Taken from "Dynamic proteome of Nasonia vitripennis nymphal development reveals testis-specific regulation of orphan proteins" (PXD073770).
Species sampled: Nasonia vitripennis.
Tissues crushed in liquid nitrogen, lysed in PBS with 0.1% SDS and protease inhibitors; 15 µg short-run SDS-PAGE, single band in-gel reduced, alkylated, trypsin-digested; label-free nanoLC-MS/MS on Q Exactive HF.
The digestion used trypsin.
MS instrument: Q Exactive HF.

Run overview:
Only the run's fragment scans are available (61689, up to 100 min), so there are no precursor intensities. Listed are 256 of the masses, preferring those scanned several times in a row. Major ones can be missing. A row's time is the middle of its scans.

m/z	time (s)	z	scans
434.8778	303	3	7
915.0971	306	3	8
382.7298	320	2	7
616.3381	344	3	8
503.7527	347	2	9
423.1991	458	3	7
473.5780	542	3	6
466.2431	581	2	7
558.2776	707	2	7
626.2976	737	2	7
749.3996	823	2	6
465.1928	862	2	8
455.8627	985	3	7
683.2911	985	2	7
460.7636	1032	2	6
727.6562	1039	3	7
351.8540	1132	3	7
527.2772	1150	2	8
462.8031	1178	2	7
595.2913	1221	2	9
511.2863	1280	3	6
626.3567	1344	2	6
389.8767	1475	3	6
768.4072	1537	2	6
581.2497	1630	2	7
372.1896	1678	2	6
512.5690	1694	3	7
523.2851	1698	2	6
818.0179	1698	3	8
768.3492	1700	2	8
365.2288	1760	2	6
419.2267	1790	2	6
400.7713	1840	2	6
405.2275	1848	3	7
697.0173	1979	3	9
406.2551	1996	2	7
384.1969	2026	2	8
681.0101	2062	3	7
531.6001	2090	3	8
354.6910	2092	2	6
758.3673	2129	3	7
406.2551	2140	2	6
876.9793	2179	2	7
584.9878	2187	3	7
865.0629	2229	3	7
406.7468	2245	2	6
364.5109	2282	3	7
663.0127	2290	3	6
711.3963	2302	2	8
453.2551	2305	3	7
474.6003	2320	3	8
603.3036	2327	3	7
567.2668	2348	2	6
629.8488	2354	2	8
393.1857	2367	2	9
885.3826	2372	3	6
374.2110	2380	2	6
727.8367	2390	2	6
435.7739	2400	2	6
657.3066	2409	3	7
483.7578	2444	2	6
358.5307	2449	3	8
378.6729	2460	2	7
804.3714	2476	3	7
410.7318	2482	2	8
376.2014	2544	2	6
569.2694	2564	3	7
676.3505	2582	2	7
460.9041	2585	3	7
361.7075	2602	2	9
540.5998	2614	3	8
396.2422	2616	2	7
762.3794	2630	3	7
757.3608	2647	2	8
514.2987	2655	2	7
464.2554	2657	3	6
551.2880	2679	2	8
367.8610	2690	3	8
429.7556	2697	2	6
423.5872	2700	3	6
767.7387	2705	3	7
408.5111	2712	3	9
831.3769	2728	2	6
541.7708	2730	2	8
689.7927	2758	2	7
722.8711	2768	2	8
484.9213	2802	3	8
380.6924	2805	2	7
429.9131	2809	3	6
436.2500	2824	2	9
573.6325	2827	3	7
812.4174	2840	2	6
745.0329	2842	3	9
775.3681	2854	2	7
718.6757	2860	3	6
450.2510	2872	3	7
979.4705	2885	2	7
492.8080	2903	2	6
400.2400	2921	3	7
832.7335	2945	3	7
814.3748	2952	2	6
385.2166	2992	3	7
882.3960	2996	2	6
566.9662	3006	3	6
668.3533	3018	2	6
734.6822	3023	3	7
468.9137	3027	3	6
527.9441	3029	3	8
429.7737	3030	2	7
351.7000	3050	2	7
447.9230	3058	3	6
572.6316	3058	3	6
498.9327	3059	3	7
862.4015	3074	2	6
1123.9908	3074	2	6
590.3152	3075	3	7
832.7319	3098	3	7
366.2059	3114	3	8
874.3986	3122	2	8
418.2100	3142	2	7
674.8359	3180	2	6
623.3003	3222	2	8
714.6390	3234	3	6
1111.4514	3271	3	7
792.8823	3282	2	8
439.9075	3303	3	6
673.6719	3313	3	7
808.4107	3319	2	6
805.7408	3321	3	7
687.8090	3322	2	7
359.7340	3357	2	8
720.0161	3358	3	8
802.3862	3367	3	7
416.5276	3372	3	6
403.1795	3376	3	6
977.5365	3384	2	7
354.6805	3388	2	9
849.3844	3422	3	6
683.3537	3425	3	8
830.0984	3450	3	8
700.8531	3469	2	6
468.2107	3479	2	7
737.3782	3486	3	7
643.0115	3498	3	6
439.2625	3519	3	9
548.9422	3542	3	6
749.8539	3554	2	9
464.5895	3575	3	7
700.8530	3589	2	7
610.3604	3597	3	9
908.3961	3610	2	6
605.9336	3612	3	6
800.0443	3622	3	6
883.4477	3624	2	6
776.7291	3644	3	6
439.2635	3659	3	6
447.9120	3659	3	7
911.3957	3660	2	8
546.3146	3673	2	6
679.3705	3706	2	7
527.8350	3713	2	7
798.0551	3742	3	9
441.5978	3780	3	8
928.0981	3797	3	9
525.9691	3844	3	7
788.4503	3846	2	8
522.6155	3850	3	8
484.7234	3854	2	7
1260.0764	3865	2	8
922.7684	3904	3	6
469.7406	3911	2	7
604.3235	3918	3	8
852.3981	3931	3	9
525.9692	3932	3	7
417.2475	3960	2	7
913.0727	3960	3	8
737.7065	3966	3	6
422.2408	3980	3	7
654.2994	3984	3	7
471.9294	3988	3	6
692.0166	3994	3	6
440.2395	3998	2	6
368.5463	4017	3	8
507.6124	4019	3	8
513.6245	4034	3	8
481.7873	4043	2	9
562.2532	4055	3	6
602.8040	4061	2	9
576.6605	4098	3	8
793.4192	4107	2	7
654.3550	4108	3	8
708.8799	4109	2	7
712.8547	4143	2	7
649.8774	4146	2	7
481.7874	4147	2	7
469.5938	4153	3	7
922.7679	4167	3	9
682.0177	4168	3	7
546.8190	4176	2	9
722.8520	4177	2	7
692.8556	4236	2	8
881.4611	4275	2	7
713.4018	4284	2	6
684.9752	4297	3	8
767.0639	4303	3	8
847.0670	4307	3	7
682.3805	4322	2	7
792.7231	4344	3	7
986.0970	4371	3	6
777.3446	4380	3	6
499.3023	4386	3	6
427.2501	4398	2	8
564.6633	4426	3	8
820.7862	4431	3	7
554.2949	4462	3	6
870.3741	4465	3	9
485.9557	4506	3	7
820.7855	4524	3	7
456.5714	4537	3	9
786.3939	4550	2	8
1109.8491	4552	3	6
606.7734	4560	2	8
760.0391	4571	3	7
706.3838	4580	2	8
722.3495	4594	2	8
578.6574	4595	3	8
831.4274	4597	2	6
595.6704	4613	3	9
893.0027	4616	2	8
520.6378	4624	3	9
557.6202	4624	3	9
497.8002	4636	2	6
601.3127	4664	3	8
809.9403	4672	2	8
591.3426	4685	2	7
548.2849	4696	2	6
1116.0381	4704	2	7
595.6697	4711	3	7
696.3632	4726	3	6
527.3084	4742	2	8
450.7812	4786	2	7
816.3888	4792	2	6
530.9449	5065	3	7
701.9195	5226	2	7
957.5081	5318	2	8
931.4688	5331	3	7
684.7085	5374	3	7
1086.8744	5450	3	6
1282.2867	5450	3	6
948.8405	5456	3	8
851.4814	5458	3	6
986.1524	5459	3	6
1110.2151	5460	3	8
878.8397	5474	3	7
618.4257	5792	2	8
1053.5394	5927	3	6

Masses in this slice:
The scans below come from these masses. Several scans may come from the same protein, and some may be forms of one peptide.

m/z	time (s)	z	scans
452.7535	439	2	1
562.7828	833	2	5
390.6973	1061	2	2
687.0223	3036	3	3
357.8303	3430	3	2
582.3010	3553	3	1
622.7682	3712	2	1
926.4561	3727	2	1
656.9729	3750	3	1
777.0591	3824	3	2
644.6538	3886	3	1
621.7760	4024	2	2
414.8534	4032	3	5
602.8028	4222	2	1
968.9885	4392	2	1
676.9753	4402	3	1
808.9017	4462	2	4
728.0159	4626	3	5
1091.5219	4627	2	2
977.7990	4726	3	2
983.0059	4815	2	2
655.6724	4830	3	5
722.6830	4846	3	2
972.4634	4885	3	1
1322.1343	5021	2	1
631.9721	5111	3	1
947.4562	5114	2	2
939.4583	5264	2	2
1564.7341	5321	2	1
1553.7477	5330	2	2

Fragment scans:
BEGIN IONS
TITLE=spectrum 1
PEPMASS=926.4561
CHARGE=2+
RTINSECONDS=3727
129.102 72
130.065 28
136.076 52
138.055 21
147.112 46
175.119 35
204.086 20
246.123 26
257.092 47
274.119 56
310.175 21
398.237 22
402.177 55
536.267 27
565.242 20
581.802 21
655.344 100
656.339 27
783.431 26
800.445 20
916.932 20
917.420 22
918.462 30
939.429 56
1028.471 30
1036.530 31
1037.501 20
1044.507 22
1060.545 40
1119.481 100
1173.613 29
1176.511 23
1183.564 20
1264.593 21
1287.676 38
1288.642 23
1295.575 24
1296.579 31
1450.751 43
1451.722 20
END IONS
Ranked matches:
1. AW(ox)QYNLNYKPFTYK (prob. 0.75)
From: Uncharacterized protein (A0A7M7IX93), if the peptide is right
Peak assignments: 655.344 (y5); 129.102 (y1-H2O); 274.119 (b2); 402.177 (b3); 136.076 (imm. Y); 147.112 (y1); 1450.751 (y11); 1060.545 (y8); 1287.676 (y10); 1173.613 (y9); 783.431 (y6); 246.123 (a2); 310.175 (y2); 565.242 (b4)

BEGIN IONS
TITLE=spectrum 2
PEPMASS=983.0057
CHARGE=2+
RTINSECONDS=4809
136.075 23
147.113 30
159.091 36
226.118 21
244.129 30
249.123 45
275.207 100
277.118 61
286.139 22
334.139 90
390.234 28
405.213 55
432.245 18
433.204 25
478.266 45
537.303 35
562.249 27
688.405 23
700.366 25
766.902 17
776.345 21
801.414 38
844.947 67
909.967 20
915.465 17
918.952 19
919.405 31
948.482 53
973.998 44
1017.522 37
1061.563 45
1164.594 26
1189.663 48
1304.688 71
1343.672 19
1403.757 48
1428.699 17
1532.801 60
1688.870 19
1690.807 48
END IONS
Ranked matches:
1. FEGVEVDKLFTYFDKK (prob. 0.99)
From: Uncharacterized protein (A0A7M7IX93)
Peak assignments: 275.207 (y2); 334.139 (b3); 1304.688 (y10); 844.947 (y14^2+); 277.118 (b2); 1532.801 (y12); 405.213 (a4); 948.482 (y7); 1690.807 (b14); 1189.663 (y9); 1403.757 (y11); 1061.563 (y8); 249.123 (a2); 973.998 (precursor-H2O^2+); 801.414 (y6); 1017.522 (b9); 537.303 (y4); 147.113 (y1); 244.129 (internal DK); 390.234 (y3); 562.249 (b5); 1164.594 (b10); 433.204 (b4); 700.366 (y5); 136.075 (imm. Y); 286.139 (internal EGV); 776.345 (b7); 766.902 (y12^2+); 1428.699 (b12)

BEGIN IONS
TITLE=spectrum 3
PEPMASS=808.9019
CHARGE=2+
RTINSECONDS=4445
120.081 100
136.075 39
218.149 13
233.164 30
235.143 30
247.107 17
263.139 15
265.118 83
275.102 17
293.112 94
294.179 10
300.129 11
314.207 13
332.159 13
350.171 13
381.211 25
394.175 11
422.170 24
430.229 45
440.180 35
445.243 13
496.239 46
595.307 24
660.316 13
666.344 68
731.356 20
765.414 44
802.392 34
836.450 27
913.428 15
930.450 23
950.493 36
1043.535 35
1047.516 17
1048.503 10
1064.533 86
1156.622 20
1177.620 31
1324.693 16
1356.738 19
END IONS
Ranked matches:
1. EYFINNAVAVDSFK (prob. 0.99)
From: Uncharacterized protein (A0A7M7IX93)
Peak assignments: 120.081 (imm. F); 293.112 (b2); 1064.533 (y10); 265.118 (a2); 666.344 (y6); 496.239 (y4); 765.414 (y7); 136.075 (imm. Y); 950.493 (y9); 440.180 (b3); 1177.620 (y11); 836.450 (y8); 381.211 (y3); 422.170 (b3-H2O); 595.307 (y5); 275.102 (b2-H2O); 1047.516 (y10-NH3); 1324.693 (y12); 300.129 (internal NNA); 294.179 (y2)

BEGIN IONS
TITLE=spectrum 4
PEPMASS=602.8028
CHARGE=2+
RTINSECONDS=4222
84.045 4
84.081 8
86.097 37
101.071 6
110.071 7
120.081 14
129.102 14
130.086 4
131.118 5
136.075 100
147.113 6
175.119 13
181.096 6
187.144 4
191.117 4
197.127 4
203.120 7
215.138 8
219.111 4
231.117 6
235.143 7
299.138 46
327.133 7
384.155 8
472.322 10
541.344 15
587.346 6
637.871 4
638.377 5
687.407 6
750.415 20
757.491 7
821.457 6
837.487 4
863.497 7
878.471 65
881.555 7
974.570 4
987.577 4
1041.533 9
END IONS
Ranked matches:
1. YYGAYDLLAR (prob. 0.99)
From: Uncharacterized protein (A0A7M7IX93)
Peak assignments: 136.075 (imm. Y); 878.471 (y8); 299.138 (a2); 86.097 (imm. L/I); 750.415 (y6); 175.119 (y1); 472.322 (y4); 1041.533 (y9); 384.155 (b3); 327.133 (b2); 587.346 (y5); 821.457 (y7)

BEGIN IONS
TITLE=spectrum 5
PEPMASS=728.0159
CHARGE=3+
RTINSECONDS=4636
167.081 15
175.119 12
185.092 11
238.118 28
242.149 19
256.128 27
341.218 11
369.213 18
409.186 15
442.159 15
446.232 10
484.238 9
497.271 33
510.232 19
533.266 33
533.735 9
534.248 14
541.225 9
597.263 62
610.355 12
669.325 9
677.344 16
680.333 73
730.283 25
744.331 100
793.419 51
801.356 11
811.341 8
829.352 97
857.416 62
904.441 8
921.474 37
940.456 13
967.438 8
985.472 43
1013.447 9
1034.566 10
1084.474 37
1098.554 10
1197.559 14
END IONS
Ranked matches:
1. C(cam)KDYYVPSALQLFSTSM(ox)R (prob. 0.99)
From: Uncharacterized protein (A0A7M7IX93)
Peak assignments: 744.331 (y6); 829.352 (b6); 680.333 (y6-CH4SO); 857.416 (y7); 597.263 (y5); 793.419 (y7-CH4SO); 985.472 (y8); 921.474 (y8-CH4SO); 1084.474 (b9); 533.266 (y5-CH4SO); 497.271 (internal PSALQ); 238.118 (internal PSA-H2O); 256.128 (internal PSA); 730.283 (b5); 510.232 (y4); 242.149 (internal LQ); 369.213 (internal PSAL); 677.344 (y12^2+); 167.081 (internal PS-H2O); 442.159 (internal DYY); 409.186 (y3); 1197.559 (b10); 610.355 (internal PSALQL); 175.119 (y1); 185.092 (internal PS); 801.356 (a6); 446.232 (y4-CH4SO); 1098.554 (y9); 1034.566 (y9-CH4SO); 533.735 (b9-H2O^2+); 484.238 (y8-H2O^2+); 541.225 (internal DYYV); 1013.447 (b8); 811.341 (b6-H2O)

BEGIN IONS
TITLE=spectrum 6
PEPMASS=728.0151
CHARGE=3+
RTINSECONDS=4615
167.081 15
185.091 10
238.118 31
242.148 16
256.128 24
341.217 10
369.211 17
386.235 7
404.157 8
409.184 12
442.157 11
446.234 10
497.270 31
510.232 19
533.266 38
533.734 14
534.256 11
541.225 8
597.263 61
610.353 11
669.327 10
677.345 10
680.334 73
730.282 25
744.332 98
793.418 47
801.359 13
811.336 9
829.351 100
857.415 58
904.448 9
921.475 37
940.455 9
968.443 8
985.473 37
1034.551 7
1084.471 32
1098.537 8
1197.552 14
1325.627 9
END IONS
Same precursor as scan 5 and at about the same time. Recurring here: that scan's b10, y3, y4, y5, y6, y7, y8 and y12^2+.
Ranked matches:
1. C(cam)KDYYVPSALQLFSTSM(ox)R (prob. 0.99)
From: Uncharacterized protein (A0A7M7IX93)
Peak assignments: 829.351 (b6); 744.332 (y6); 680.334 (y6-CH4SO); 597.263 (y5); 857.415 (y7); 793.418 (y7-CH4SO); 533.266 (y5-CH4SO); 921.475 (y8-CH4SO); 985.473 (y8); 1084.471 (b9); 497.270 (internal PSALQ); 238.118 (internal PSA-H2O); 730.282 (b5); 256.128 (internal PSA); 510.232 (y4); 369.211 (internal PSAL); 242.148 (internal LQ); 167.081 (internal PS-H2O); 1197.552 (b10); 533.734 (b9-H2O^2+); 801.359 (a6); 409.184 (y3); 442.157 (internal DYY); 610.353 (internal PSALQL); 446.234 (y4-CH4SO); 185.091 (internal PS); 677.345 (y12^2+); 811.336 (b6-H2O); 541.225 (internal DYYV); 404.157 (b3); 968.443 (y8-NH3); 1034.551 (y9-CH4SO)

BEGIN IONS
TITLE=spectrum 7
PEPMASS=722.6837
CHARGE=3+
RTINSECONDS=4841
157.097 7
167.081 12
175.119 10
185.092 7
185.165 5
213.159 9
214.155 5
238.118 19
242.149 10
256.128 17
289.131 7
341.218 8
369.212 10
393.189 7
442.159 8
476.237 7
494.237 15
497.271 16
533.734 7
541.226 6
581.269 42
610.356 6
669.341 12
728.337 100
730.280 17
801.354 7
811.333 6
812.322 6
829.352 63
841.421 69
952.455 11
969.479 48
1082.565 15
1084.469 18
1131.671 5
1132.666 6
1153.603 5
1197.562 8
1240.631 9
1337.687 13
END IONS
Against scan 6, this peptide measures about 15.99 Da lighter. Shared peaks include scan 6's b5, b6, b9 and b10. Shifted by that mass: scan 6's y3 to 393.189, y4 to 494.237, y5 to 581.269, y6 to 728.337, y7 to 841.421.
Ranked matches:
1. C(cam)KDYYVPSALQLFSTSMR (prob. 0.99)
From: Uncharacterized protein (A0A7M7IX93)
Peak assignments: 728.337 (y6); 841.421 (y7); 829.352 (b6); 969.479 (y8); 581.269 (y5); 238.118 (internal PSA-H2O); 1084.469 (b9); 730.280 (b5); 256.128 (internal PSA); 497.271 (internal PSALQ); 1082.565 (y9); 494.237 (y4); 1337.687 (y12); 669.341 (y12^2+); 167.081 (internal PS-H2O); 952.455 (y8-NH3); 242.149 (internal LQ); 175.119 (y1); 369.212 (internal PSAL); 1240.631 (y11); 442.159 (internal DYY); 1197.562 (b10); 393.189 (y3); 801.354 (a6); 157.097 (internal PS-CO); 289.131 (b2); 533.734 (b9-H2O^2+); 185.092 (internal PS); 812.322 (b6-NH3); 811.333 (b6-H2O); 541.226 (internal DYYV); 610.356 (internal PSALQL); 1153.603 (y10); 214.155 (internal LQ-CO)

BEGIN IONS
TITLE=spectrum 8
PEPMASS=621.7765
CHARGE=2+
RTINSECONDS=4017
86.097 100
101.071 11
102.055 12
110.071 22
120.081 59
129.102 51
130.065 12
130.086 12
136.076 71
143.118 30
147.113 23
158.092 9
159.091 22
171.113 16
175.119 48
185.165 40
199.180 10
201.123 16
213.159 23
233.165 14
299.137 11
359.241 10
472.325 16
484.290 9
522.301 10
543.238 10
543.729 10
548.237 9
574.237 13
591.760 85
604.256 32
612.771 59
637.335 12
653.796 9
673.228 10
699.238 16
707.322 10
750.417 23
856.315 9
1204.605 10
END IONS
Ranked matches:
1. YYGAYDLLAR with a calcium ion in place of two protons (+37.947 Da) (unlocalised) (prob. 0.40)
From: Uncharacterized protein (A0A7M7IX93), if the peptide is right
Peak assignments: 86.097 (imm. L/I); 136.076 (imm. Y); 612.771 (precursor-H2O^2+); 175.119 (y1); 472.325 (y4); 299.137 (a2); 359.241 (y3); 158.092 (y1-NH3)

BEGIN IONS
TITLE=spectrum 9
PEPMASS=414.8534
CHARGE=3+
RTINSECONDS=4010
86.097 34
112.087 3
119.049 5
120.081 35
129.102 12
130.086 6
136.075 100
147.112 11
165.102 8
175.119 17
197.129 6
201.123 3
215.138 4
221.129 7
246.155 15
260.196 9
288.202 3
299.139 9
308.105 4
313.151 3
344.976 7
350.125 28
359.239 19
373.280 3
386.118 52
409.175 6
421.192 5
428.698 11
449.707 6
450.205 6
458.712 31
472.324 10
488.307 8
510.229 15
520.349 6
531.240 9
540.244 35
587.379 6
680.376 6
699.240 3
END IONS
Ranked matches:
1. YYGAYDLLAR plus a calcium ion in place of two protons (+37.947 Da), site not determined (prob. 0.90)
From: Uncharacterized protein (A0A7M7IX93)
Peak assignments: 136.075 (imm. Y); 540.244 (y9^2+); 86.097 (imm. L/I); 458.712 (y8^2+); 359.239 (y3); 175.119 (y1); 246.155 (y2); 472.324 (y4); 299.139 (a2); 531.240 (y9-H2O^2+); 409.175 (precursor-NH3^3+); 450.205 (y8-H2O^2+ 13C); 449.707 (y8-H2O^2+); 421.192 (y7-H2O^2+); 313.151 (y5^2+); 112.087 (imm. R-NH3)

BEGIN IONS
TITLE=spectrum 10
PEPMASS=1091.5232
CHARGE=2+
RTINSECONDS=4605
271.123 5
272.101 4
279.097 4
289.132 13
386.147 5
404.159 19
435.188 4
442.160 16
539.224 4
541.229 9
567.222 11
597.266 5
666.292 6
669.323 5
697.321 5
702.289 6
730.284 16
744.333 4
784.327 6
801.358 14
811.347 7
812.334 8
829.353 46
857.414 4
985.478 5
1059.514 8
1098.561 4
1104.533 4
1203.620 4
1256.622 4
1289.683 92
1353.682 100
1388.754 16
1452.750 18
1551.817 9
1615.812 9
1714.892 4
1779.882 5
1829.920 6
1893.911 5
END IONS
The same neutral mass as scan 5, in a different charge state. Shared peaks include that scan's b5, b6, y5, y6, y7, y8 and y9.
Ranked matches:
1. C(cam)KDYYVPSALQLFSTSM(ox)R (prob. 0.99)
From: Uncharacterized protein (A0A7M7IX93)
Peak assignments: 1353.682 (y12); 1289.683 (y12-CH4SO); 829.353 (b6); 404.159 (b3); 1452.750 (y13); 730.284 (b5); 442.160 (internal DYY); 1388.754 (y13-CH4SO); 801.358 (a6); 289.132 (b2); 567.222 (b4); 1615.812 (y14); 1551.817 (y14-CH4SO); 541.229 (internal DYYV); 1059.514 (precursor-CH4SO^2+); 812.334 (b6-NH3); 811.347 (b6-H2O); 702.289 (a5); 985.478 (y8); 597.266 (y5); 1893.911 (y16); 271.123 (b2-H2O); 386.147 (b3-H2O); 1256.622 (y11); 1098.561 (y9); 857.414 (y7); 744.333 (y6); 539.224 (a4); 279.097 (internal DY)

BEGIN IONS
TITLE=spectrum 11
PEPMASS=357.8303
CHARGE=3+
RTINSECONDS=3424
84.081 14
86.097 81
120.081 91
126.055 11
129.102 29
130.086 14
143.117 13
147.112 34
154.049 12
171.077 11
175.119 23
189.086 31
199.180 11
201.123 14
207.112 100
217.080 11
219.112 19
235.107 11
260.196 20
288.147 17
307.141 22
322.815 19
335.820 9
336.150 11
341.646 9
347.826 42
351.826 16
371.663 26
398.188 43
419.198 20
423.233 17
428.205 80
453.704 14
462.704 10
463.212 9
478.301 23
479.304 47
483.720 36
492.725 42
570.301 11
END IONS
Ranked matches:
1. SELEFPGVR with a calcium ion in place of two protons (+37.947 Da); the site is not settled (prob. 0.85)
From: Uncharacterized protein (A0A7M7IX93)
Peak assignments: 120.081 (imm. F); 86.097 (imm. L/I); 428.205 (y7^2+); 492.725 (y8^2+); 483.720 (y8-H2O^2+); 189.086 (a2); 371.663 (y6^2+); 175.119 (y1); 419.198 (y7-H2O^2+); 351.826 (precursor-H2O^3+); 217.080 (b2)

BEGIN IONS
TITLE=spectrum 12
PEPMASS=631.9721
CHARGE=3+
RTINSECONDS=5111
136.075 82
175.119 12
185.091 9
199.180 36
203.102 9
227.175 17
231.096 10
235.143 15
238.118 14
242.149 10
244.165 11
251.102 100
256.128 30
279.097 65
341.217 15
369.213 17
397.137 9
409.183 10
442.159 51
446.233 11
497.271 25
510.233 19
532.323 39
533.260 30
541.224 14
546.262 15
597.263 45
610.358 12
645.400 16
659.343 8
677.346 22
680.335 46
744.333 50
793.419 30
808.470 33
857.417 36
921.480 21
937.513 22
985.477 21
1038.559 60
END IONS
Compared with scan 6, this peptide measures about 288.13 Da lighter. Recurring here: scan 6's y3, y4, y5, y6, y7, y8 and y12^2+. Shifted by that mass: that scan's b5 to 442.159 (b3 here), b6 to 541.224 (b4 here).
Ranked matches:
1. DYYVPSALQLFSTSM(ox)R (prob. 0.99)
From: Uncharacterized protein (A0A7M7IX93)
Peak assignments: 251.102 (a2); 136.075 (imm. Y); 279.097 (b2); 442.159 (b3); 744.333 (y6); 680.335 (y6-CH4SO); 597.263 (y5); 857.417 (y7); 793.419 (y7-CH4SO); 256.128 (internal PSA); 497.271 (internal PSALQ); 677.346 (y12^2+); 985.477 (y8); 921.480 (y8-CH4SO); 510.233 (y4); 369.213 (internal PSAL); 541.224 (b4); 238.118 (internal PSA-H2O); 175.119 (y1); 610.358 (internal PSALQL); 446.233 (y4-CH4SO); 242.149 (internal LQ); 409.183 (y3); 185.091 (internal PS)
Probably co-isolated: LLTEYLPFLR (2+), giving 227.175 (b2); 532.323 (y4); 808.470 (y6); 937.513 (y7); 1038.559 (y8)

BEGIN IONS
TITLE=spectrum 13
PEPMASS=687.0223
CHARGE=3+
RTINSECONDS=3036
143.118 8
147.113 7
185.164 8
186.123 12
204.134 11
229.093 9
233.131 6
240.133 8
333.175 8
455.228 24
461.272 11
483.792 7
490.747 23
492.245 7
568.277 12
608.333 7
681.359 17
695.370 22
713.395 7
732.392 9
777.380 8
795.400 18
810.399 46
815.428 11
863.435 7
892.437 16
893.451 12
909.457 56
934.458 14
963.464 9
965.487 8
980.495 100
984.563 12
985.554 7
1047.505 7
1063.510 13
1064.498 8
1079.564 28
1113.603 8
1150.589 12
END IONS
Ranked matches:
1. KEYFINNAVAVDSFKEGK (prob. 0.99)
From: Uncharacterized protein (A0A7M7IX93)
Peak assignments: 980.495 (b8); 909.457 (b7); 810.399 (y7); 1079.564 (b9); 455.228 (b7^2+); 490.747 (b8^2+); 695.370 (y6); 795.400 (b6); 681.359 (b5); 1150.589 (b10); 568.277 (b4); 186.123 (y2-H2O); 461.272 (y4); 204.134 (y2); 963.464 (b8-NH3); 229.093 (internal NN); 240.133 (b2-H2O); 333.175 (y3); 777.380 (b6-H2O); 492.245 (internal SFKE); 147.113 (y1); 608.333 (y5)

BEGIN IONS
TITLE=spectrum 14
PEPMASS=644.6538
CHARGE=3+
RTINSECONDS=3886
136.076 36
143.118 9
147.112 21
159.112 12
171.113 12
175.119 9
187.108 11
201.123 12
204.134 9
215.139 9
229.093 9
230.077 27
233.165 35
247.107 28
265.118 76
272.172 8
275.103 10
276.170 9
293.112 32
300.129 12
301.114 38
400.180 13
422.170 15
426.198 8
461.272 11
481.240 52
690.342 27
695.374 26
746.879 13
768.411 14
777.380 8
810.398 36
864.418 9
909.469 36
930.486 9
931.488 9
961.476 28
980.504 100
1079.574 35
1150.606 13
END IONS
Against scan 13, this peptide measures about 127.11 Da lighter. The peaks in common include scan 13's y1, y2, y4, y6 and y7.
Ranked matches:
1. EYFIN(deam)NAVAVDSFKEGK (prob. 0.50)
2. EYFINN(deam)AVAVDSFKEGK (prob. 0.45)
From: Uncharacterized protein (A0A7M7IX93)
Peak assignments (first sequence): 980.504 (y9); 265.118 (a2); 301.114 (internal N(deam)NA); 810.398 (y7); 909.469 (y8); 136.076 (imm. Y); 1079.574 (y10); 293.112 (b2); 230.077 (internal N(deam)N); 690.342 (y13^2+); 695.374 (y6); 147.112 (y1); 422.170 (b3-H2O); 746.879 (y14^2+); 1150.606 (y11); 400.180 (internal N(deam)NAV); 171.113 (internal AV); 461.272 (y4); 187.108 (y2-NH3); 275.103 (b2-H2O); 143.118 (internal AV-CO); 276.170 (internal FK); 204.134 (y2)

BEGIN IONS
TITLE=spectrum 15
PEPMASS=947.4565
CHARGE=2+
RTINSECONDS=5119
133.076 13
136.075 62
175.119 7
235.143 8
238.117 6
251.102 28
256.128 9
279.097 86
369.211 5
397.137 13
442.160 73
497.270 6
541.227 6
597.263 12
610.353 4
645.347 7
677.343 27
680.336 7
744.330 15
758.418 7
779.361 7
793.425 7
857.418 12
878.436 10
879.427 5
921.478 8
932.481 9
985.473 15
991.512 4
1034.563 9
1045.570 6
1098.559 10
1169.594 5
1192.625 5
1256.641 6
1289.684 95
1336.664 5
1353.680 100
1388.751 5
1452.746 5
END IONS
Same neutral mass as scan 12, in a different charge state and at about the same time. Shared peaks include scan 12's b3, b4, y1, y5, y6, y7, y8 and y12^2+.
Ranked matches:
1. DYYVPSALQLFSTSM(ox)R (prob. 0.99)
From: Uncharacterized protein (A0A7M7IX93)
Peak assignments: 1353.680 (y12); 1289.684 (y12-CH4SO); 279.097 (b2); 442.160 (b3); 136.075 (imm. Y); 251.102 (a2); 677.343 (y12^2+); 985.473 (y8); 744.330 (y6); 597.263 (y5); 857.418 (y7); 1098.559 (y9); 256.128 (internal PSA); 1034.563 (y9-CH4SO); 921.478 (y8-CH4SO); 175.119 (y1); 645.347 (y12-CH4SO^2+); 680.336 (y6-CH4SO); 238.117 (internal PSA-H2O); 541.227 (b4); 497.270 (internal PSALQ); 1452.746 (y13); 1169.594 (y10); 369.211 (internal PSAL); 1192.625 (y11-CH4SO); 1336.664 (y12-NH3); 1388.751 (y13-CH4SO); 610.353 (internal PSALQL)

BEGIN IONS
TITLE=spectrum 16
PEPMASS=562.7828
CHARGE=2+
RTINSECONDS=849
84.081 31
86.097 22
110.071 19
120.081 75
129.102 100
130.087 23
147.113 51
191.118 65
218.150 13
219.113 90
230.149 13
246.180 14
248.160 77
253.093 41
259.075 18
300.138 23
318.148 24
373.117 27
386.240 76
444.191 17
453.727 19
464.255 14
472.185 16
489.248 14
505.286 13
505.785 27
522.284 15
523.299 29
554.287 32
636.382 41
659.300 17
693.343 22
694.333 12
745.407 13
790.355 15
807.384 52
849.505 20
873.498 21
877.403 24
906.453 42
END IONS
Ranked matches:
1. FAVNSDKDTK (prob. 0.99)
From: Uncharacterized protein (A0A7M7IX93)
Peak assignments: 129.102 (y1-H2O); 219.113 (b2); 248.160 (y2); 120.081 (imm. F); 191.118 (a2); 807.384 (y7); 147.113 (y1); 906.453 (y8); 84.081 (imm. K-NH3); 877.403 (b8); 130.087 (y1-NH3); 693.343 (y6); 453.727 (y8^2+); 790.355 (y7-NH3); 489.248 (y9^2+); 230.149 (y2-H2O)

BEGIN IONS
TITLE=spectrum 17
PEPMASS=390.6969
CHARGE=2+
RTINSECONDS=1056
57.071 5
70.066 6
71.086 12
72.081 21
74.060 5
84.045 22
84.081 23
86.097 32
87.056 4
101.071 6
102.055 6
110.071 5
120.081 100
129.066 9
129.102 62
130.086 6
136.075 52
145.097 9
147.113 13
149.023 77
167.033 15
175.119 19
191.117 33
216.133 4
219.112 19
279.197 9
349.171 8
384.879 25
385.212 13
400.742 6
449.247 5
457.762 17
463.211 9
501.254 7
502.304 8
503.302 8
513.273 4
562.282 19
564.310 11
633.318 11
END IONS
Compared with scan 16, this peptide measures about 344.17 Da lighter. Recurring here: that scan's b2 and y1. Moved by the same mass: scan 16's y6 to 349.171 (y3 here), y7 to 463.211 (y4 here), y8 to 562.282 (y5 here).
Ranked matches:
1. FAVNSDK (prob. 0.99)
From: Uncharacterized protein (A0A7M7IX93)
Peak assignments: 120.081 (imm. F); 129.102 (y1-H2O); 191.117 (a2); 84.081 (imm. K-NH3); 72.081 (imm. V); 219.112 (b2); 562.282 (y5); 147.113 (y1); 633.318 (y6); 463.211 (y4); 349.171 (y3); 130.086 (y1-NH3); 87.056 (imm. N)

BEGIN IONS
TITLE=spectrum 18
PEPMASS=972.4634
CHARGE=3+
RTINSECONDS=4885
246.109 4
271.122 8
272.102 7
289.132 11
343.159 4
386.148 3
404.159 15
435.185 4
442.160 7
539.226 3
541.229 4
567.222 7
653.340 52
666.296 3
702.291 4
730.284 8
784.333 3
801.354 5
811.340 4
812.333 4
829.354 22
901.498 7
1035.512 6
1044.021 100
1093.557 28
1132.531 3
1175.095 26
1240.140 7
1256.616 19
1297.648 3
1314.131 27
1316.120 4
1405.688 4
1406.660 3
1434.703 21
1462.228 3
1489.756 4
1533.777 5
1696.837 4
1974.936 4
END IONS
Compared with scan 7, this peptide measures about 749.34 Da heavier. The peaks in common include that scan's b2, b5 and b6. Moved by the same mass, divided by the ion's charge: scan 7's y12^2+ to 1044.021 (y18^2+ here).
Ranked matches:
1. C(cam)KDYYVPSALQLFSTSMRDPAFYR (prob. 0.90)
From: Uncharacterized protein (A0A7M7IX93)
Peak assignments: 1044.021 (y18^2+); 653.340 (y5); 1093.557 (y19^2+); 1314.131 (y22^2+); 1175.095 (y20^2+); 829.354 (b6); 1256.616 (y21^2+); 404.159 (b3); 289.132 (b2); 730.284 (b5); 271.122 (b2-H2O); 567.222 (b4); 442.160 (internal DYY); 1035.512 (y18-NH3^2+); 801.354 (a6); 702.291 (a5); 811.340 (b6-H2O); 541.229 (internal DYYV); 812.333 (b6-NH3); 539.226 (a4); 386.148 (b3-H2O)

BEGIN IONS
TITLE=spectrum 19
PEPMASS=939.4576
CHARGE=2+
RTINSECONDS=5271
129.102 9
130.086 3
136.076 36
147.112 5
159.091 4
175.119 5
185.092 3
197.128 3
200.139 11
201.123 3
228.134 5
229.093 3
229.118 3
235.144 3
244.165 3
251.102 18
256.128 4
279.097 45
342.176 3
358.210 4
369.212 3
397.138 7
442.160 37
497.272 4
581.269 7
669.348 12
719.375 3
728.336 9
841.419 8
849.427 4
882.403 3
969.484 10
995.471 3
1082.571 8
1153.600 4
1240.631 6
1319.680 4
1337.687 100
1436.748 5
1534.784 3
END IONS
Against scan 12, this peptide measures about 15.99 Da lighter. Recurring here: that scan's b2, b3 and y1. Moved by the same mass, divided by the ion's charge: that scan's y5 to 581.269, y6 to 728.336, y7 to 841.419, y8 to 969.484, y12^2+ to 669.348.
Ranked matches:
1. DYYVPSALQLFSTSMR (prob. 0.99)
From: Uncharacterized protein (A0A7M7IX93)
Peak assignments: 1337.687 (y12); 279.097 (b2); 442.160 (b3); 136.076 (imm. Y); 251.102 (a2); 669.348 (y12^2+); 969.484 (y8); 728.336 (y6); 841.419 (y7); 1082.571 (y9); 581.269 (y5); 1240.631 (y11); 175.119 (y1); 1436.748 (y13); 1319.680 (y12-H2O); 256.128 (internal PSA); 1153.600 (y10); 497.272 (internal PSALQ); 185.092 (internal PS); 369.212 (internal PSAL); 197.128 (internal VP)

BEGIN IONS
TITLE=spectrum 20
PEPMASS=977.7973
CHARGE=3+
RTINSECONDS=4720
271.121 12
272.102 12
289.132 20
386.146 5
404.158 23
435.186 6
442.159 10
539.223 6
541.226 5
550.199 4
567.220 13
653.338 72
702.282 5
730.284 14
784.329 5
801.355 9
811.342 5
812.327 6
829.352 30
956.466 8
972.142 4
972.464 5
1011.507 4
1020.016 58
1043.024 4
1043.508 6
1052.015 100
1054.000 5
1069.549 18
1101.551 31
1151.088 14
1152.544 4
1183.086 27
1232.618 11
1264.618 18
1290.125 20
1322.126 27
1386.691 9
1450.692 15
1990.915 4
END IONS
Relative to scan 18, the neutral mass is about 16.00 Da heavier. Shared peaks include scan 18's b2, b3, b4, b5, b6 and y5. Shifted by that mass, divided by the ion's charge: that scan's y18^2+ to 1052.015, y19^2+ to 1101.551, y20^2+ to 1183.086, y21^2+ to 1264.618, y22^2+ to 1322.126.
Ranked matches:
1. C(cam)KDYYVPSALQLFSTSM(ox)RDPAFYR (prob. 0.90)
From: Uncharacterized protein (A0A7M7IX93)
Peak assignments: 1052.015 (y18^2+); 653.338 (y5); 1020.016 (y18-CH4SO^2+); 1101.551 (y19^2+); 829.352 (b6); 1322.126 (y22^2+); 1183.086 (y20^2+); 404.158 (b3); 289.132 (b2); 1290.125 (y22-CH4SO^2+); 1069.549 (y19-CH4SO^2+); 1264.618 (y21^2+); 1151.088 (y20-CH4SO^2+); 730.284 (b5); 567.220 (b4); 271.121 (b2-H2O); 272.102 (b2-NH3); 1232.618 (y21-CH4SO^2+); 442.159 (internal DYY); 801.355 (a6); 956.466 (precursor-CH4SO^3+); 1043.508 (y18-NH3^2+); 812.327 (b6-NH3); 539.223 (a4); 811.342 (b6-H2O); 541.226 (internal DYYV); 386.146 (b3-H2O); 550.199 (b4-NH3)

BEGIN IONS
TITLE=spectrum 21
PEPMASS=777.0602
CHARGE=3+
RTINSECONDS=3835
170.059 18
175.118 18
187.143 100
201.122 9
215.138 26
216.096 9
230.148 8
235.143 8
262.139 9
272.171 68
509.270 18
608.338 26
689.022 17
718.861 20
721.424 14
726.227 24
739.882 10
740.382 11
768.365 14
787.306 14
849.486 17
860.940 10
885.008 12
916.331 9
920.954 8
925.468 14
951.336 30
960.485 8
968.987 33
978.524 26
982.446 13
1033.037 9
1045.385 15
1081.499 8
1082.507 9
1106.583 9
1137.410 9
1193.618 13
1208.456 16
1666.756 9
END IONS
Ranked matches:
1. YTKSELEFPGVRFEGVEVDK (prob. 0.90)
From: Uncharacterized protein (A0A7M7IX93)
Peak assignments: 968.987 (y17^2+); 689.022 (y18^3+); 925.468 (y16^2+); 740.382 (y13^2+ 13C); 860.940 (y15^2+); 739.882 (y13^2+); 262.139 (y2); 1033.037 (y18^2+); 960.485 (y17-NH3^2+)
Probably co-isolated: DDENHDPQWSQEQIVSAGFK (3+), giving 509.270 (y5); 608.338 (y6); 721.424 (y7); 726.227 (b6); 849.486 (y8); 951.336 (b8); 978.524 (y9); 1106.583 (y10); 1193.618 (y11)

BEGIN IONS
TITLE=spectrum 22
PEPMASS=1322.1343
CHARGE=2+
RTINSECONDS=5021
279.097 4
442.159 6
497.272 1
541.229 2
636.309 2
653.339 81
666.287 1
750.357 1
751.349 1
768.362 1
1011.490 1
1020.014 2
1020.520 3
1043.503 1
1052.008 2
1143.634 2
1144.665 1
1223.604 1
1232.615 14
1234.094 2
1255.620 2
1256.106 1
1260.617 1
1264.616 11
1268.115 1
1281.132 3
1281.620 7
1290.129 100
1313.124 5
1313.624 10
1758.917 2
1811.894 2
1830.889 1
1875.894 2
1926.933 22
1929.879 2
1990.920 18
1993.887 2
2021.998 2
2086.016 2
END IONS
Against scan 20, the neutral mass is about 288.12 Da lighter. The peaks in common include that scan's y5, y18^2+ and y21^2+. Moved by the same mass: that scan's b4 to 279.097 (b2 here), b5 to 442.159 (b3 here), b6 to 541.229 (b4 here).
Ranked matches:
1. DYYVPSALQLFSTSM(ox)RDPAFYR (prob. 0.90)
From: Uncharacterized protein (A0A7M7IX93)
Peak assignments: 1290.129 (precursor-CH4SO^2+); 653.339 (y5); 1990.920 (b17); 1232.615 (y21-CH4SO^2+); 1264.616 (y21^2+); 1313.624 (precursor-NH3^2+); 442.159 (b3); 1313.124 (precursor-H2O^2+); 279.097 (b2); 1020.520 (y18-CH4SO^2+ 13C); 1811.894 (b16-CH4SO); 2086.016 (y18-NH3); 636.309 (y5-NH3); 541.229 (b4); 1255.620 (y21-H2O^2+); 1020.014 (y18-CH4SO^2+); 1875.894 (b16); 1052.008 (y18^2+); 750.357 (y6-H2O); 1830.889 (y15-NH3); 1256.106 (y21-NH3^2+); 768.362 (y6); 497.272 (internal PSALQ); 1043.503 (y18-NH3^2+)

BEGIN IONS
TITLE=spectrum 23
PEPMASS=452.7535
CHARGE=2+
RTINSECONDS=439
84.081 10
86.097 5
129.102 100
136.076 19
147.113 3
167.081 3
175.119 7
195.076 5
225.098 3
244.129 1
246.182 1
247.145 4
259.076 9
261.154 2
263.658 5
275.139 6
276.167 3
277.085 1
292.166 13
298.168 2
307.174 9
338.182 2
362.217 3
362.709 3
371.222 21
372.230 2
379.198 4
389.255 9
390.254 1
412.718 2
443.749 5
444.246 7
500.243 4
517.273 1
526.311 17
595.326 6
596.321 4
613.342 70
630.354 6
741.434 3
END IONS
Ranked matches:
1. YKSHLTR (prob. 0.99)
From: Uncharacterized protein (A0A7M7IX93)
Peak assignments: 613.342 (y5); 371.222 (y6^2+); 136.076 (imm. Y); 526.311 (y4); 292.166 (b2); 84.081 (imm. K-NH3); 307.174 (y5^2+); 389.255 (y3); 175.119 (y1); 444.246 (precursor-NH3^2+); 595.326 (y5-H2O); 275.139 (b2-NH3); 443.749 (precursor-H2O^2+); 86.097 (imm. L/I); 263.658 (y4^2+); 379.198 (b3); 596.321 (y5-NH3); 741.434 (y6); 276.167 (y2); 225.098 (internal SH); 362.709 (y6-NH3^2+); 362.217 (y6-H2O^2+); 338.182 (internal SHL); 298.168 (y5-H2O^2+)

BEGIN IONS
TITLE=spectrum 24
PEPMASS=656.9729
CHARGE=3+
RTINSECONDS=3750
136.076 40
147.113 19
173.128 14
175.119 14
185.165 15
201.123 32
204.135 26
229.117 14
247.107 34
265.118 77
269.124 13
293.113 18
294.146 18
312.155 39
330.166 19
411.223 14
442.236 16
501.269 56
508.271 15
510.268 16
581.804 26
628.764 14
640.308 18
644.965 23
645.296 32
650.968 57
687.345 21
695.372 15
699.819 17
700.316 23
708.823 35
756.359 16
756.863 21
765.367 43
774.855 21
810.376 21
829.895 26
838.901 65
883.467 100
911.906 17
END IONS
Ranked matches:
1. EYFINNAVAVDSFKEGK plus a calcium ion in place of two protons (+37.947 Da), site not determined (prob. 0.40)
From: Uncharacterized protein (A0A7M7IX93), if the peptide is right
Peak assignments: 265.118 (a2); 838.901 (y15^2+); 650.968 (precursor-H2O^3+); 765.367 (y14^2+); 136.076 (imm. Y); 708.823 (y13^2+); 829.895 (y15-H2O^2+); 204.135 (y2); 700.316 (y13-NH3^2+); 756.863 (y14-H2O^2+ 13C); 147.113 (y1); 293.113 (b2); 911.906 (b16^2+); 699.819 (y13-H2O^2+); 756.359 (y14-H2O^2+); 695.372 (y6)

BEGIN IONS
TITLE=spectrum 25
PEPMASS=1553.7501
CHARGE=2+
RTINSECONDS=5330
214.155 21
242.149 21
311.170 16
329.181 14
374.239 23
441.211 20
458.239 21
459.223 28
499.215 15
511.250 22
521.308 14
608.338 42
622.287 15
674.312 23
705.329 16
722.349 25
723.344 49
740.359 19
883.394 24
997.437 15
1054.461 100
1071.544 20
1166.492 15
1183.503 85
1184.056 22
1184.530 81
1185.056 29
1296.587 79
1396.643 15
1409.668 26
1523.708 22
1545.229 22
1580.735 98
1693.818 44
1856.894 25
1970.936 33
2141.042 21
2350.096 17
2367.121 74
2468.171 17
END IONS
Ranked matches:
1. QISFYTPEGLNYLGNIIEGNC(cam)DSFNIK (prob. 0.99)
From: Uncharacterized protein (A0A7M7IX93)
Peak assignments: 1054.461 (y9); 1580.735 (y14); 1183.503 (y10); 1296.587 (y11); 2367.121 (y21); 1693.818 (y15); 608.338 (y5); 1970.936 (y17); 459.223 (b4-NH3); 1409.668 (y12); 1856.894 (y16); 722.349 (b6-H2O); 883.394 (y7); 674.312 (internal PEGLNY); 374.239 (y3); 511.250 (internal PEGLN); 1184.056 (y21^2+); 1545.229 (precursor-NH3^2+); 1523.708 (y13); 242.149 (b2); 214.155 (a2); 458.239 (b4-H2O); 2141.042 (y19); 740.359 (b6); 2468.171 (y22); 2350.096 (y21-NH3); 311.170 (b3-H2O); 997.437 (y8); 499.215 (internal SFYT); 1396.643 (b12-NH3); 622.287 (b5-NH3); 521.308 (y4); 329.181 (b3)

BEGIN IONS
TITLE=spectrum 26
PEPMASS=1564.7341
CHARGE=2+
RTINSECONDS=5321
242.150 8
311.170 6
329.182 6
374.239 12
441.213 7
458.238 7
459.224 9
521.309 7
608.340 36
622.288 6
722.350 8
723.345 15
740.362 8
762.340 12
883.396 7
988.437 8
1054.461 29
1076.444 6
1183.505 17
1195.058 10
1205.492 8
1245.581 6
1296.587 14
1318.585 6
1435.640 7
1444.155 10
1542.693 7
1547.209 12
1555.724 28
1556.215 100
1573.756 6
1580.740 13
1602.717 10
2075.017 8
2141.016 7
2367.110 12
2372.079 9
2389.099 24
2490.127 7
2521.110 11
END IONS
Relative to scan 25, the neutral mass is about 21.97 Da heavier. The peaks in common include scan 25's y4, y5, y7, y9, y10, y11, y14 and y19. Moved by the same mass, divided by the ion's charge: that scan's y21 to 2389.099, y21^2+ to 1195.058, y22 to 2490.127.
Ranked matches:
1. QISFYTPEGLNYLGNIIEGNC(cam)DSFNIK and a sodium ion in place of a proton (+21.982 Da), position not fixed by the fragments (prob. 0.90)
From: Uncharacterized protein (A0A7M7IX93)
Peak assignments: 1556.215 (precursor-NH3^2+); 608.340 (y5); 1054.461 (y9); 1555.724 (precursor-H2O^2+); 2389.099 (y21); 1183.505 (y10); 1296.587 (y11); 1580.740 (y14); 374.239 (y3); 2521.110 (b22); 1444.155 (y25^2+); 1195.058 (y21^2+); 2372.079 (y21-NH3); 459.224 (b4-NH3); 988.437 (b8); 2075.017 (b18); 242.150 (b2); 722.350 (b6-H2O); 740.362 (b6); 458.238 (b4-H2O); 521.309 (y4); 2141.016 (y19); 1435.640 (b12); 2490.127 (y22); 883.396 (y7); 1245.581 (y22^2+); 622.288 (b5-NH3); 1318.585 (y23-NH3^2+); 311.170 (b3-H2O); 329.182 (b3)

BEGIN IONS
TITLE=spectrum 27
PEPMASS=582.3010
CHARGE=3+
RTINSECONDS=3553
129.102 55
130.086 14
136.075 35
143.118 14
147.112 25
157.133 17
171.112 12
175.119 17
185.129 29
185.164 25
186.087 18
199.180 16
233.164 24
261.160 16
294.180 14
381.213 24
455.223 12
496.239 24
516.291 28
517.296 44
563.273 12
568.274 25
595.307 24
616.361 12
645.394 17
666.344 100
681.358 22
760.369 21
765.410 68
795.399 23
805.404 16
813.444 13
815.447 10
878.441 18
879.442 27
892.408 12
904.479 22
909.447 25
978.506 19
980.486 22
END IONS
Against scan 3, the neutral mass is about 128.09 Da heavier. Shared peaks include scan 3's y2, y3, y4, y5, y6 and y7. Shifted by that mass: scan 3's b3 to 568.274 (b4 here).
Ranked matches:
1. KEYFINNAVAVDSFK (prob. 0.99)
From: Uncharacterized protein (A0A7M7IX93)
Peak assignments: 666.344 (y6); 765.410 (y7); 129.102 (y1-H2O); 136.075 (imm. Y); 909.447 (b7); 147.112 (y1); 568.274 (b4); 496.239 (y4); 233.164 (internal FI-CO); 595.307 (y5); 381.213 (y3); 795.399 (b6); 681.358 (b5); 980.486 (b8); 186.087 (internal NA); 261.160 (internal FI); 294.180 (y2); 130.086 (y1-NH3); 143.118 (internal AV-CO); 455.223 (b7^2+); 892.408 (b7-NH3); 171.112 (internal AV)

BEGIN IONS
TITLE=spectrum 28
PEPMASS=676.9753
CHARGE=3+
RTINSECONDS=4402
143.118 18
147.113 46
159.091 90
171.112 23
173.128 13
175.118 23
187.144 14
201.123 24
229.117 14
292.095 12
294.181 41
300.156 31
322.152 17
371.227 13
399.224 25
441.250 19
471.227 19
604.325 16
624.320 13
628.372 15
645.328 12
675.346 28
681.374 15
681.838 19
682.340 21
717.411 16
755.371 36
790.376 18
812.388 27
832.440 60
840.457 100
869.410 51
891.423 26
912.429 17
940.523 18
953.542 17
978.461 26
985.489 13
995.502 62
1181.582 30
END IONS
Ranked matches:
1. SGM(ox)NNFDRLSTDSFFFK (prob. 0.99)
From: Uncharacterized protein (A0A7M7IX93)
Peak assignments: 869.410 (y14^2+); 147.113 (y1); 294.181 (y2); 755.371 (y12^2+); 675.346 (y5); 812.388 (y13^2+); 891.423 (y7); 978.461 (y8); 682.340 (y11^2+ 13C); 681.838 (y11^2+); 441.250 (y3); 790.376 (y6); 624.320 (y10^2+); 292.095 (b3)
Probably co-isolated: VAWYDIDTLQK (2+), giving 171.112 (b2); 604.325 (y5); 717.411 (y6); 832.440 (y7); 995.502 (y8); 1181.582 (y9)

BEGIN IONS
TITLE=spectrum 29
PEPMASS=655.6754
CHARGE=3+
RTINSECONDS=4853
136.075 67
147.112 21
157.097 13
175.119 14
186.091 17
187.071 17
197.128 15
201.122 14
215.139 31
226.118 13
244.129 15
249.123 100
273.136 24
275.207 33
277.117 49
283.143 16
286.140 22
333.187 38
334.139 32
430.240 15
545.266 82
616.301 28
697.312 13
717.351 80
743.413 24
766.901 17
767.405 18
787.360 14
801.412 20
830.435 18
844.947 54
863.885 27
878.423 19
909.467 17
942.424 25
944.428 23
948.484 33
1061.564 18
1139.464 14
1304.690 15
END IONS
The same neutral mass as scan 2, at another charge. The peaks in common include scan 2's y1, y2, y6, y7, y8, y10, y12^2+ and y14^2+.
Ranked matches:
1. FEGVEVDKLFTYFDKK (prob. 0.90)
From: Uncharacterized protein (A0A7M7IX93)
Peak assignments: 249.123 (a2); 136.075 (imm. Y); 844.947 (y14^2+); 277.117 (b2); 948.484 (y7); 275.207 (y2); 334.139 (b3); 286.140 (internal EGV); 147.112 (y1); 801.412 (y6); 1061.564 (y8); 767.405 (y12^2+ 13C); 766.901 (y12^2+); 909.467 (y15^2+); 187.071 (internal EG); 244.129 (internal DK); 1304.690 (y10); 157.097 (internal GV)

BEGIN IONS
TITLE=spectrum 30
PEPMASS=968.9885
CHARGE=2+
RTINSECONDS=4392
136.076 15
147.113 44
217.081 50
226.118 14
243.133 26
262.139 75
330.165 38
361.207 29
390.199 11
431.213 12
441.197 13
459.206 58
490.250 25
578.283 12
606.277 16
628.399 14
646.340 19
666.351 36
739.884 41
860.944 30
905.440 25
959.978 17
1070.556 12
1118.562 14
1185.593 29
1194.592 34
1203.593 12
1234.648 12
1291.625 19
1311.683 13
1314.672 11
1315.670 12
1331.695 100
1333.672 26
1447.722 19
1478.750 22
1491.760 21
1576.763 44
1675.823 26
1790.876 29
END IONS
Against scan 21, this peptide measures about 392.20 Da lighter. The peaks in common include that scan's y2, y13^2+ and y15^2+.
Ranked matches:
1. SELEFPGVRFEGVEVDK (prob. 0.99)
From: Uncharacterized protein (A0A7M7IX93)
Peak assignments: 1331.695 (y12); 262.139 (y2); 459.206 (b4); 217.081 (b2); 1576.763 (b14); 147.113 (y1); 739.884 (y13^2+); 330.165 (b3); 666.351 (y12^2+); 860.944 (y15^2+); 1790.876 (b16); 361.207 (y3); 1675.823 (b15); 243.133 (internal EL); 490.250 (y4); 1478.750 (y13); 646.340 (y6); 1447.722 (b13); 1291.625 (b11); 959.978 (precursor-H2O^2+); 606.277 (b5); 441.197 (b4-H2O); 1234.648 (y11); 578.283 (a5); 431.213 (a4); 1315.670 (y12-NH3 13C); 1314.672 (y12-NH3); 390.199 (internal LEF)

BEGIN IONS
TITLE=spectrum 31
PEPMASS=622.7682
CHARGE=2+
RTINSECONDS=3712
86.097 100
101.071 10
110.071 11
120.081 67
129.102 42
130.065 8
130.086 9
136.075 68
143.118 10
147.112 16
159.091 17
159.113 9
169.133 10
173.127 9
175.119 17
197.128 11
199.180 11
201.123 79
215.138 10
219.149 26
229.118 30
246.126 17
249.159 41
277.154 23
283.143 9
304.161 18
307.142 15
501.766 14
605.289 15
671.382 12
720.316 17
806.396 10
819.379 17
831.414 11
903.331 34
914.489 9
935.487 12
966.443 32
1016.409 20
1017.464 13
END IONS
Ranked matches:
1. DILGM(diox)NFDC(cam)K (prob. 0.40)
From: Uncharacterized protein (A0A7M7IX93), if the peptide is right
Peak assignments: 86.097 (imm. L/I); 201.123 (a2); 120.081 (imm. F); 129.102 (y1-H2O); 903.331 (y7); 229.118 (b2); 1016.409 (y8); 147.112 (y1); 307.142 (y2); 130.086 (y1-NH3)

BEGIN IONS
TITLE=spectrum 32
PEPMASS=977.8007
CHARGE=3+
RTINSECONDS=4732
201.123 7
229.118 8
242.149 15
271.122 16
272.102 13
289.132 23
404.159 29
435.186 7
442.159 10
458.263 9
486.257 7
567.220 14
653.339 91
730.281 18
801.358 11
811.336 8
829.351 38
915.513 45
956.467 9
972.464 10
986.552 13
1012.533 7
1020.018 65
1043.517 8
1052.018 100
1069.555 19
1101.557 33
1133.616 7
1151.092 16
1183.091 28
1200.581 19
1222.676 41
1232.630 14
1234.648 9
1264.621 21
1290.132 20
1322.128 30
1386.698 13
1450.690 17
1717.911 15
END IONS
The same precursor as scan 20 and at about the same time. Recurring here: scan 20's b5, b6, y5, y18^2+, y19^2+, y20^2+, y21^2+ and y22^2+.
Ranked matches:
1. C(cam)KDYYVPSALQLFSTSM(ox)RDPAFYR (prob. 0.90)
From: Uncharacterized protein (A0A7M7IX93)
Peak assignments: 1052.018 (y18^2+); 653.339 (y5); 1020.018 (y18-CH4SO^2+); 829.351 (b6); 1101.557 (y19^2+); 1322.128 (y22^2+); 404.159 (b3); 1183.091 (y20^2+); 289.132 (b2); 1264.621 (y21^2+); 1290.132 (y22-CH4SO^2+); 1069.555 (y19-CH4SO^2+); 730.281 (b5); 1151.092 (y20-CH4SO^2+); 271.122 (b2-H2O); 242.149 (internal LQ); 567.220 (b4); 272.102 (b2-NH3); 801.358 (a6); 442.159 (internal DYY); 956.467 (precursor-CH4SO^3+); 811.336 (b6-H2O); 1043.517 (y18-NH3^2+)

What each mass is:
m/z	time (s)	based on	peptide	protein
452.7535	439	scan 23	YKSHLTR	Uncharacterized protein (A0A7M7IX93)
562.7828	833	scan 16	FAVNSDKDTK	Uncharacterized protein (A0A7M7IX93)
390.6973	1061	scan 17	FAVNSDK	Uncharacterized protein (A0A7M7IX93)
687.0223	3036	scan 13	KEYFINNAVAVDSFKEGK	Uncharacterized protein (A0A7M7IX93)
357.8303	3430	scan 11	SELEFPGVR + a calcium ion in place of two protons (+37.947 Da) (site open)	Uncharacterized protein (A0A7M7IX93)
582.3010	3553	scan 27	KEYFINNAVAVDSFK	Uncharacterized protein (A0A7M7IX93)
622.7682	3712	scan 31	DILGM(diox)NFDC(cam)K (only a guess)	Uncharacterized protein (A0A7M7IX93), if the peptide is right
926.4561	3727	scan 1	AW(ox)QYNLNYKPFTYK (uncertain)	Uncharacterized protein (A0A7M7IX93), if the peptide is right
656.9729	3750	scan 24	EYFINNAVAVDSFKEGK + a calcium ion in place of two protons (+37.947 Da) (site open) (only a guess)	Uncharacterized protein (A0A7M7IX93), if the peptide is right
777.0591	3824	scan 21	YTKSELEFPGVRFEGVEVDK	Uncharacterized protein (A0A7M7IX93)
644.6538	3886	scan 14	EYFIN(deam)NAVAVDSFKEGK (site uncertain)	Uncharacterized protein (A0A7M7IX93)
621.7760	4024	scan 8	YYGAYDLLAR with a calcium ion in place of two protons (+37.947 Da); the site is not settled (only a guess)	Uncharacterized protein (A0A7M7IX93), if the peptide is right
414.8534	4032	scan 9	YYGAYDLLAR and a calcium ion in place of two protons (+37.947 Da), position not fixed by the fragments	Uncharacterized protein (A0A7M7IX93)
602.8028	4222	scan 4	YYGAYDLLAR	Uncharacterized protein (A0A7M7IX93)
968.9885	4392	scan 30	SELEFPGVRFEGVEVDK	Uncharacterized protein (A0A7M7IX93)
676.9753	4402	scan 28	SGM(ox)NNFDRLSTDSFFFK	Uncharacterized protein (A0A7M7IX93)
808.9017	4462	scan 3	EYFINNAVAVDSFK	Uncharacterized protein (A0A7M7IX93)
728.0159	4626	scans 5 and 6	C(cam)KDYYVPSALQLFSTSM(ox)R	Uncharacterized protein (A0A7M7IX93)
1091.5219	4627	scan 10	C(cam)KDYYVPSALQLFSTSM(ox)R	Uncharacterized protein (A0A7M7IX93)
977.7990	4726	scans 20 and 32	C(cam)KDYYVPSALQLFSTSM(ox)RDPAFYR	Uncharacterized protein (A0A7M7IX93)
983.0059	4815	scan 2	FEGVEVDKLFTYFDKK	Uncharacterized protein (A0A7M7IX93)
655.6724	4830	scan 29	FEGVEVDKLFTYFDKK	Uncharacterized protein (A0A7M7IX93)
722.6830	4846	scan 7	C(cam)KDYYVPSALQLFSTSMR	Uncharacterized protein (A0A7M7IX93)
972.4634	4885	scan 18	C(cam)KDYYVPSALQLFSTSMRDPAFYR	Uncharacterized protein (A0A7M7IX93)
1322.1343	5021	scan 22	DYYVPSALQLFSTSM(ox)RDPAFYR	Uncharacterized protein (A0A7M7IX93)
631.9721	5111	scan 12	DYYVPSALQLFSTSM(ox)R	Uncharacterized protein (A0A7M7IX93)
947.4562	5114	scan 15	DYYVPSALQLFSTSM(ox)R	Uncharacterized protein (A0A7M7IX93)
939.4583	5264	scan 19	DYYVPSALQLFSTSMR	Uncharacterized protein (A0A7M7IX93)
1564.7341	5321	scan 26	QISFYTPEGLNYLGNIIEGNC(cam)DSFNIK with a sodium ion in place of a proton (+21.982 Da) (unlocalised)	Uncharacterized protein (A0A7M7IX93)
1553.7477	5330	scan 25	QISFYTPEGLNYLGNIIEGNC(cam)DSFNIK	Uncharacterized protein (A0A7M7IX93)

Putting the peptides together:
- Scans 2, 3, 4, 5, 6, 7, 9, 10, 11, 12, 13, 14, 15, 16, 17, 18, 19, 20, 21, 22, 23, 25, 26, 27, 28, 29, 30 and 32: 18 peptides of Uncharacterized protein (A0A7M7IX93). These scans cover residues 362-398, 409-432, 444-495, 515-524 and 565-581 of its 698 residues. Scans 1, 8, 24 and 31 may belong here too.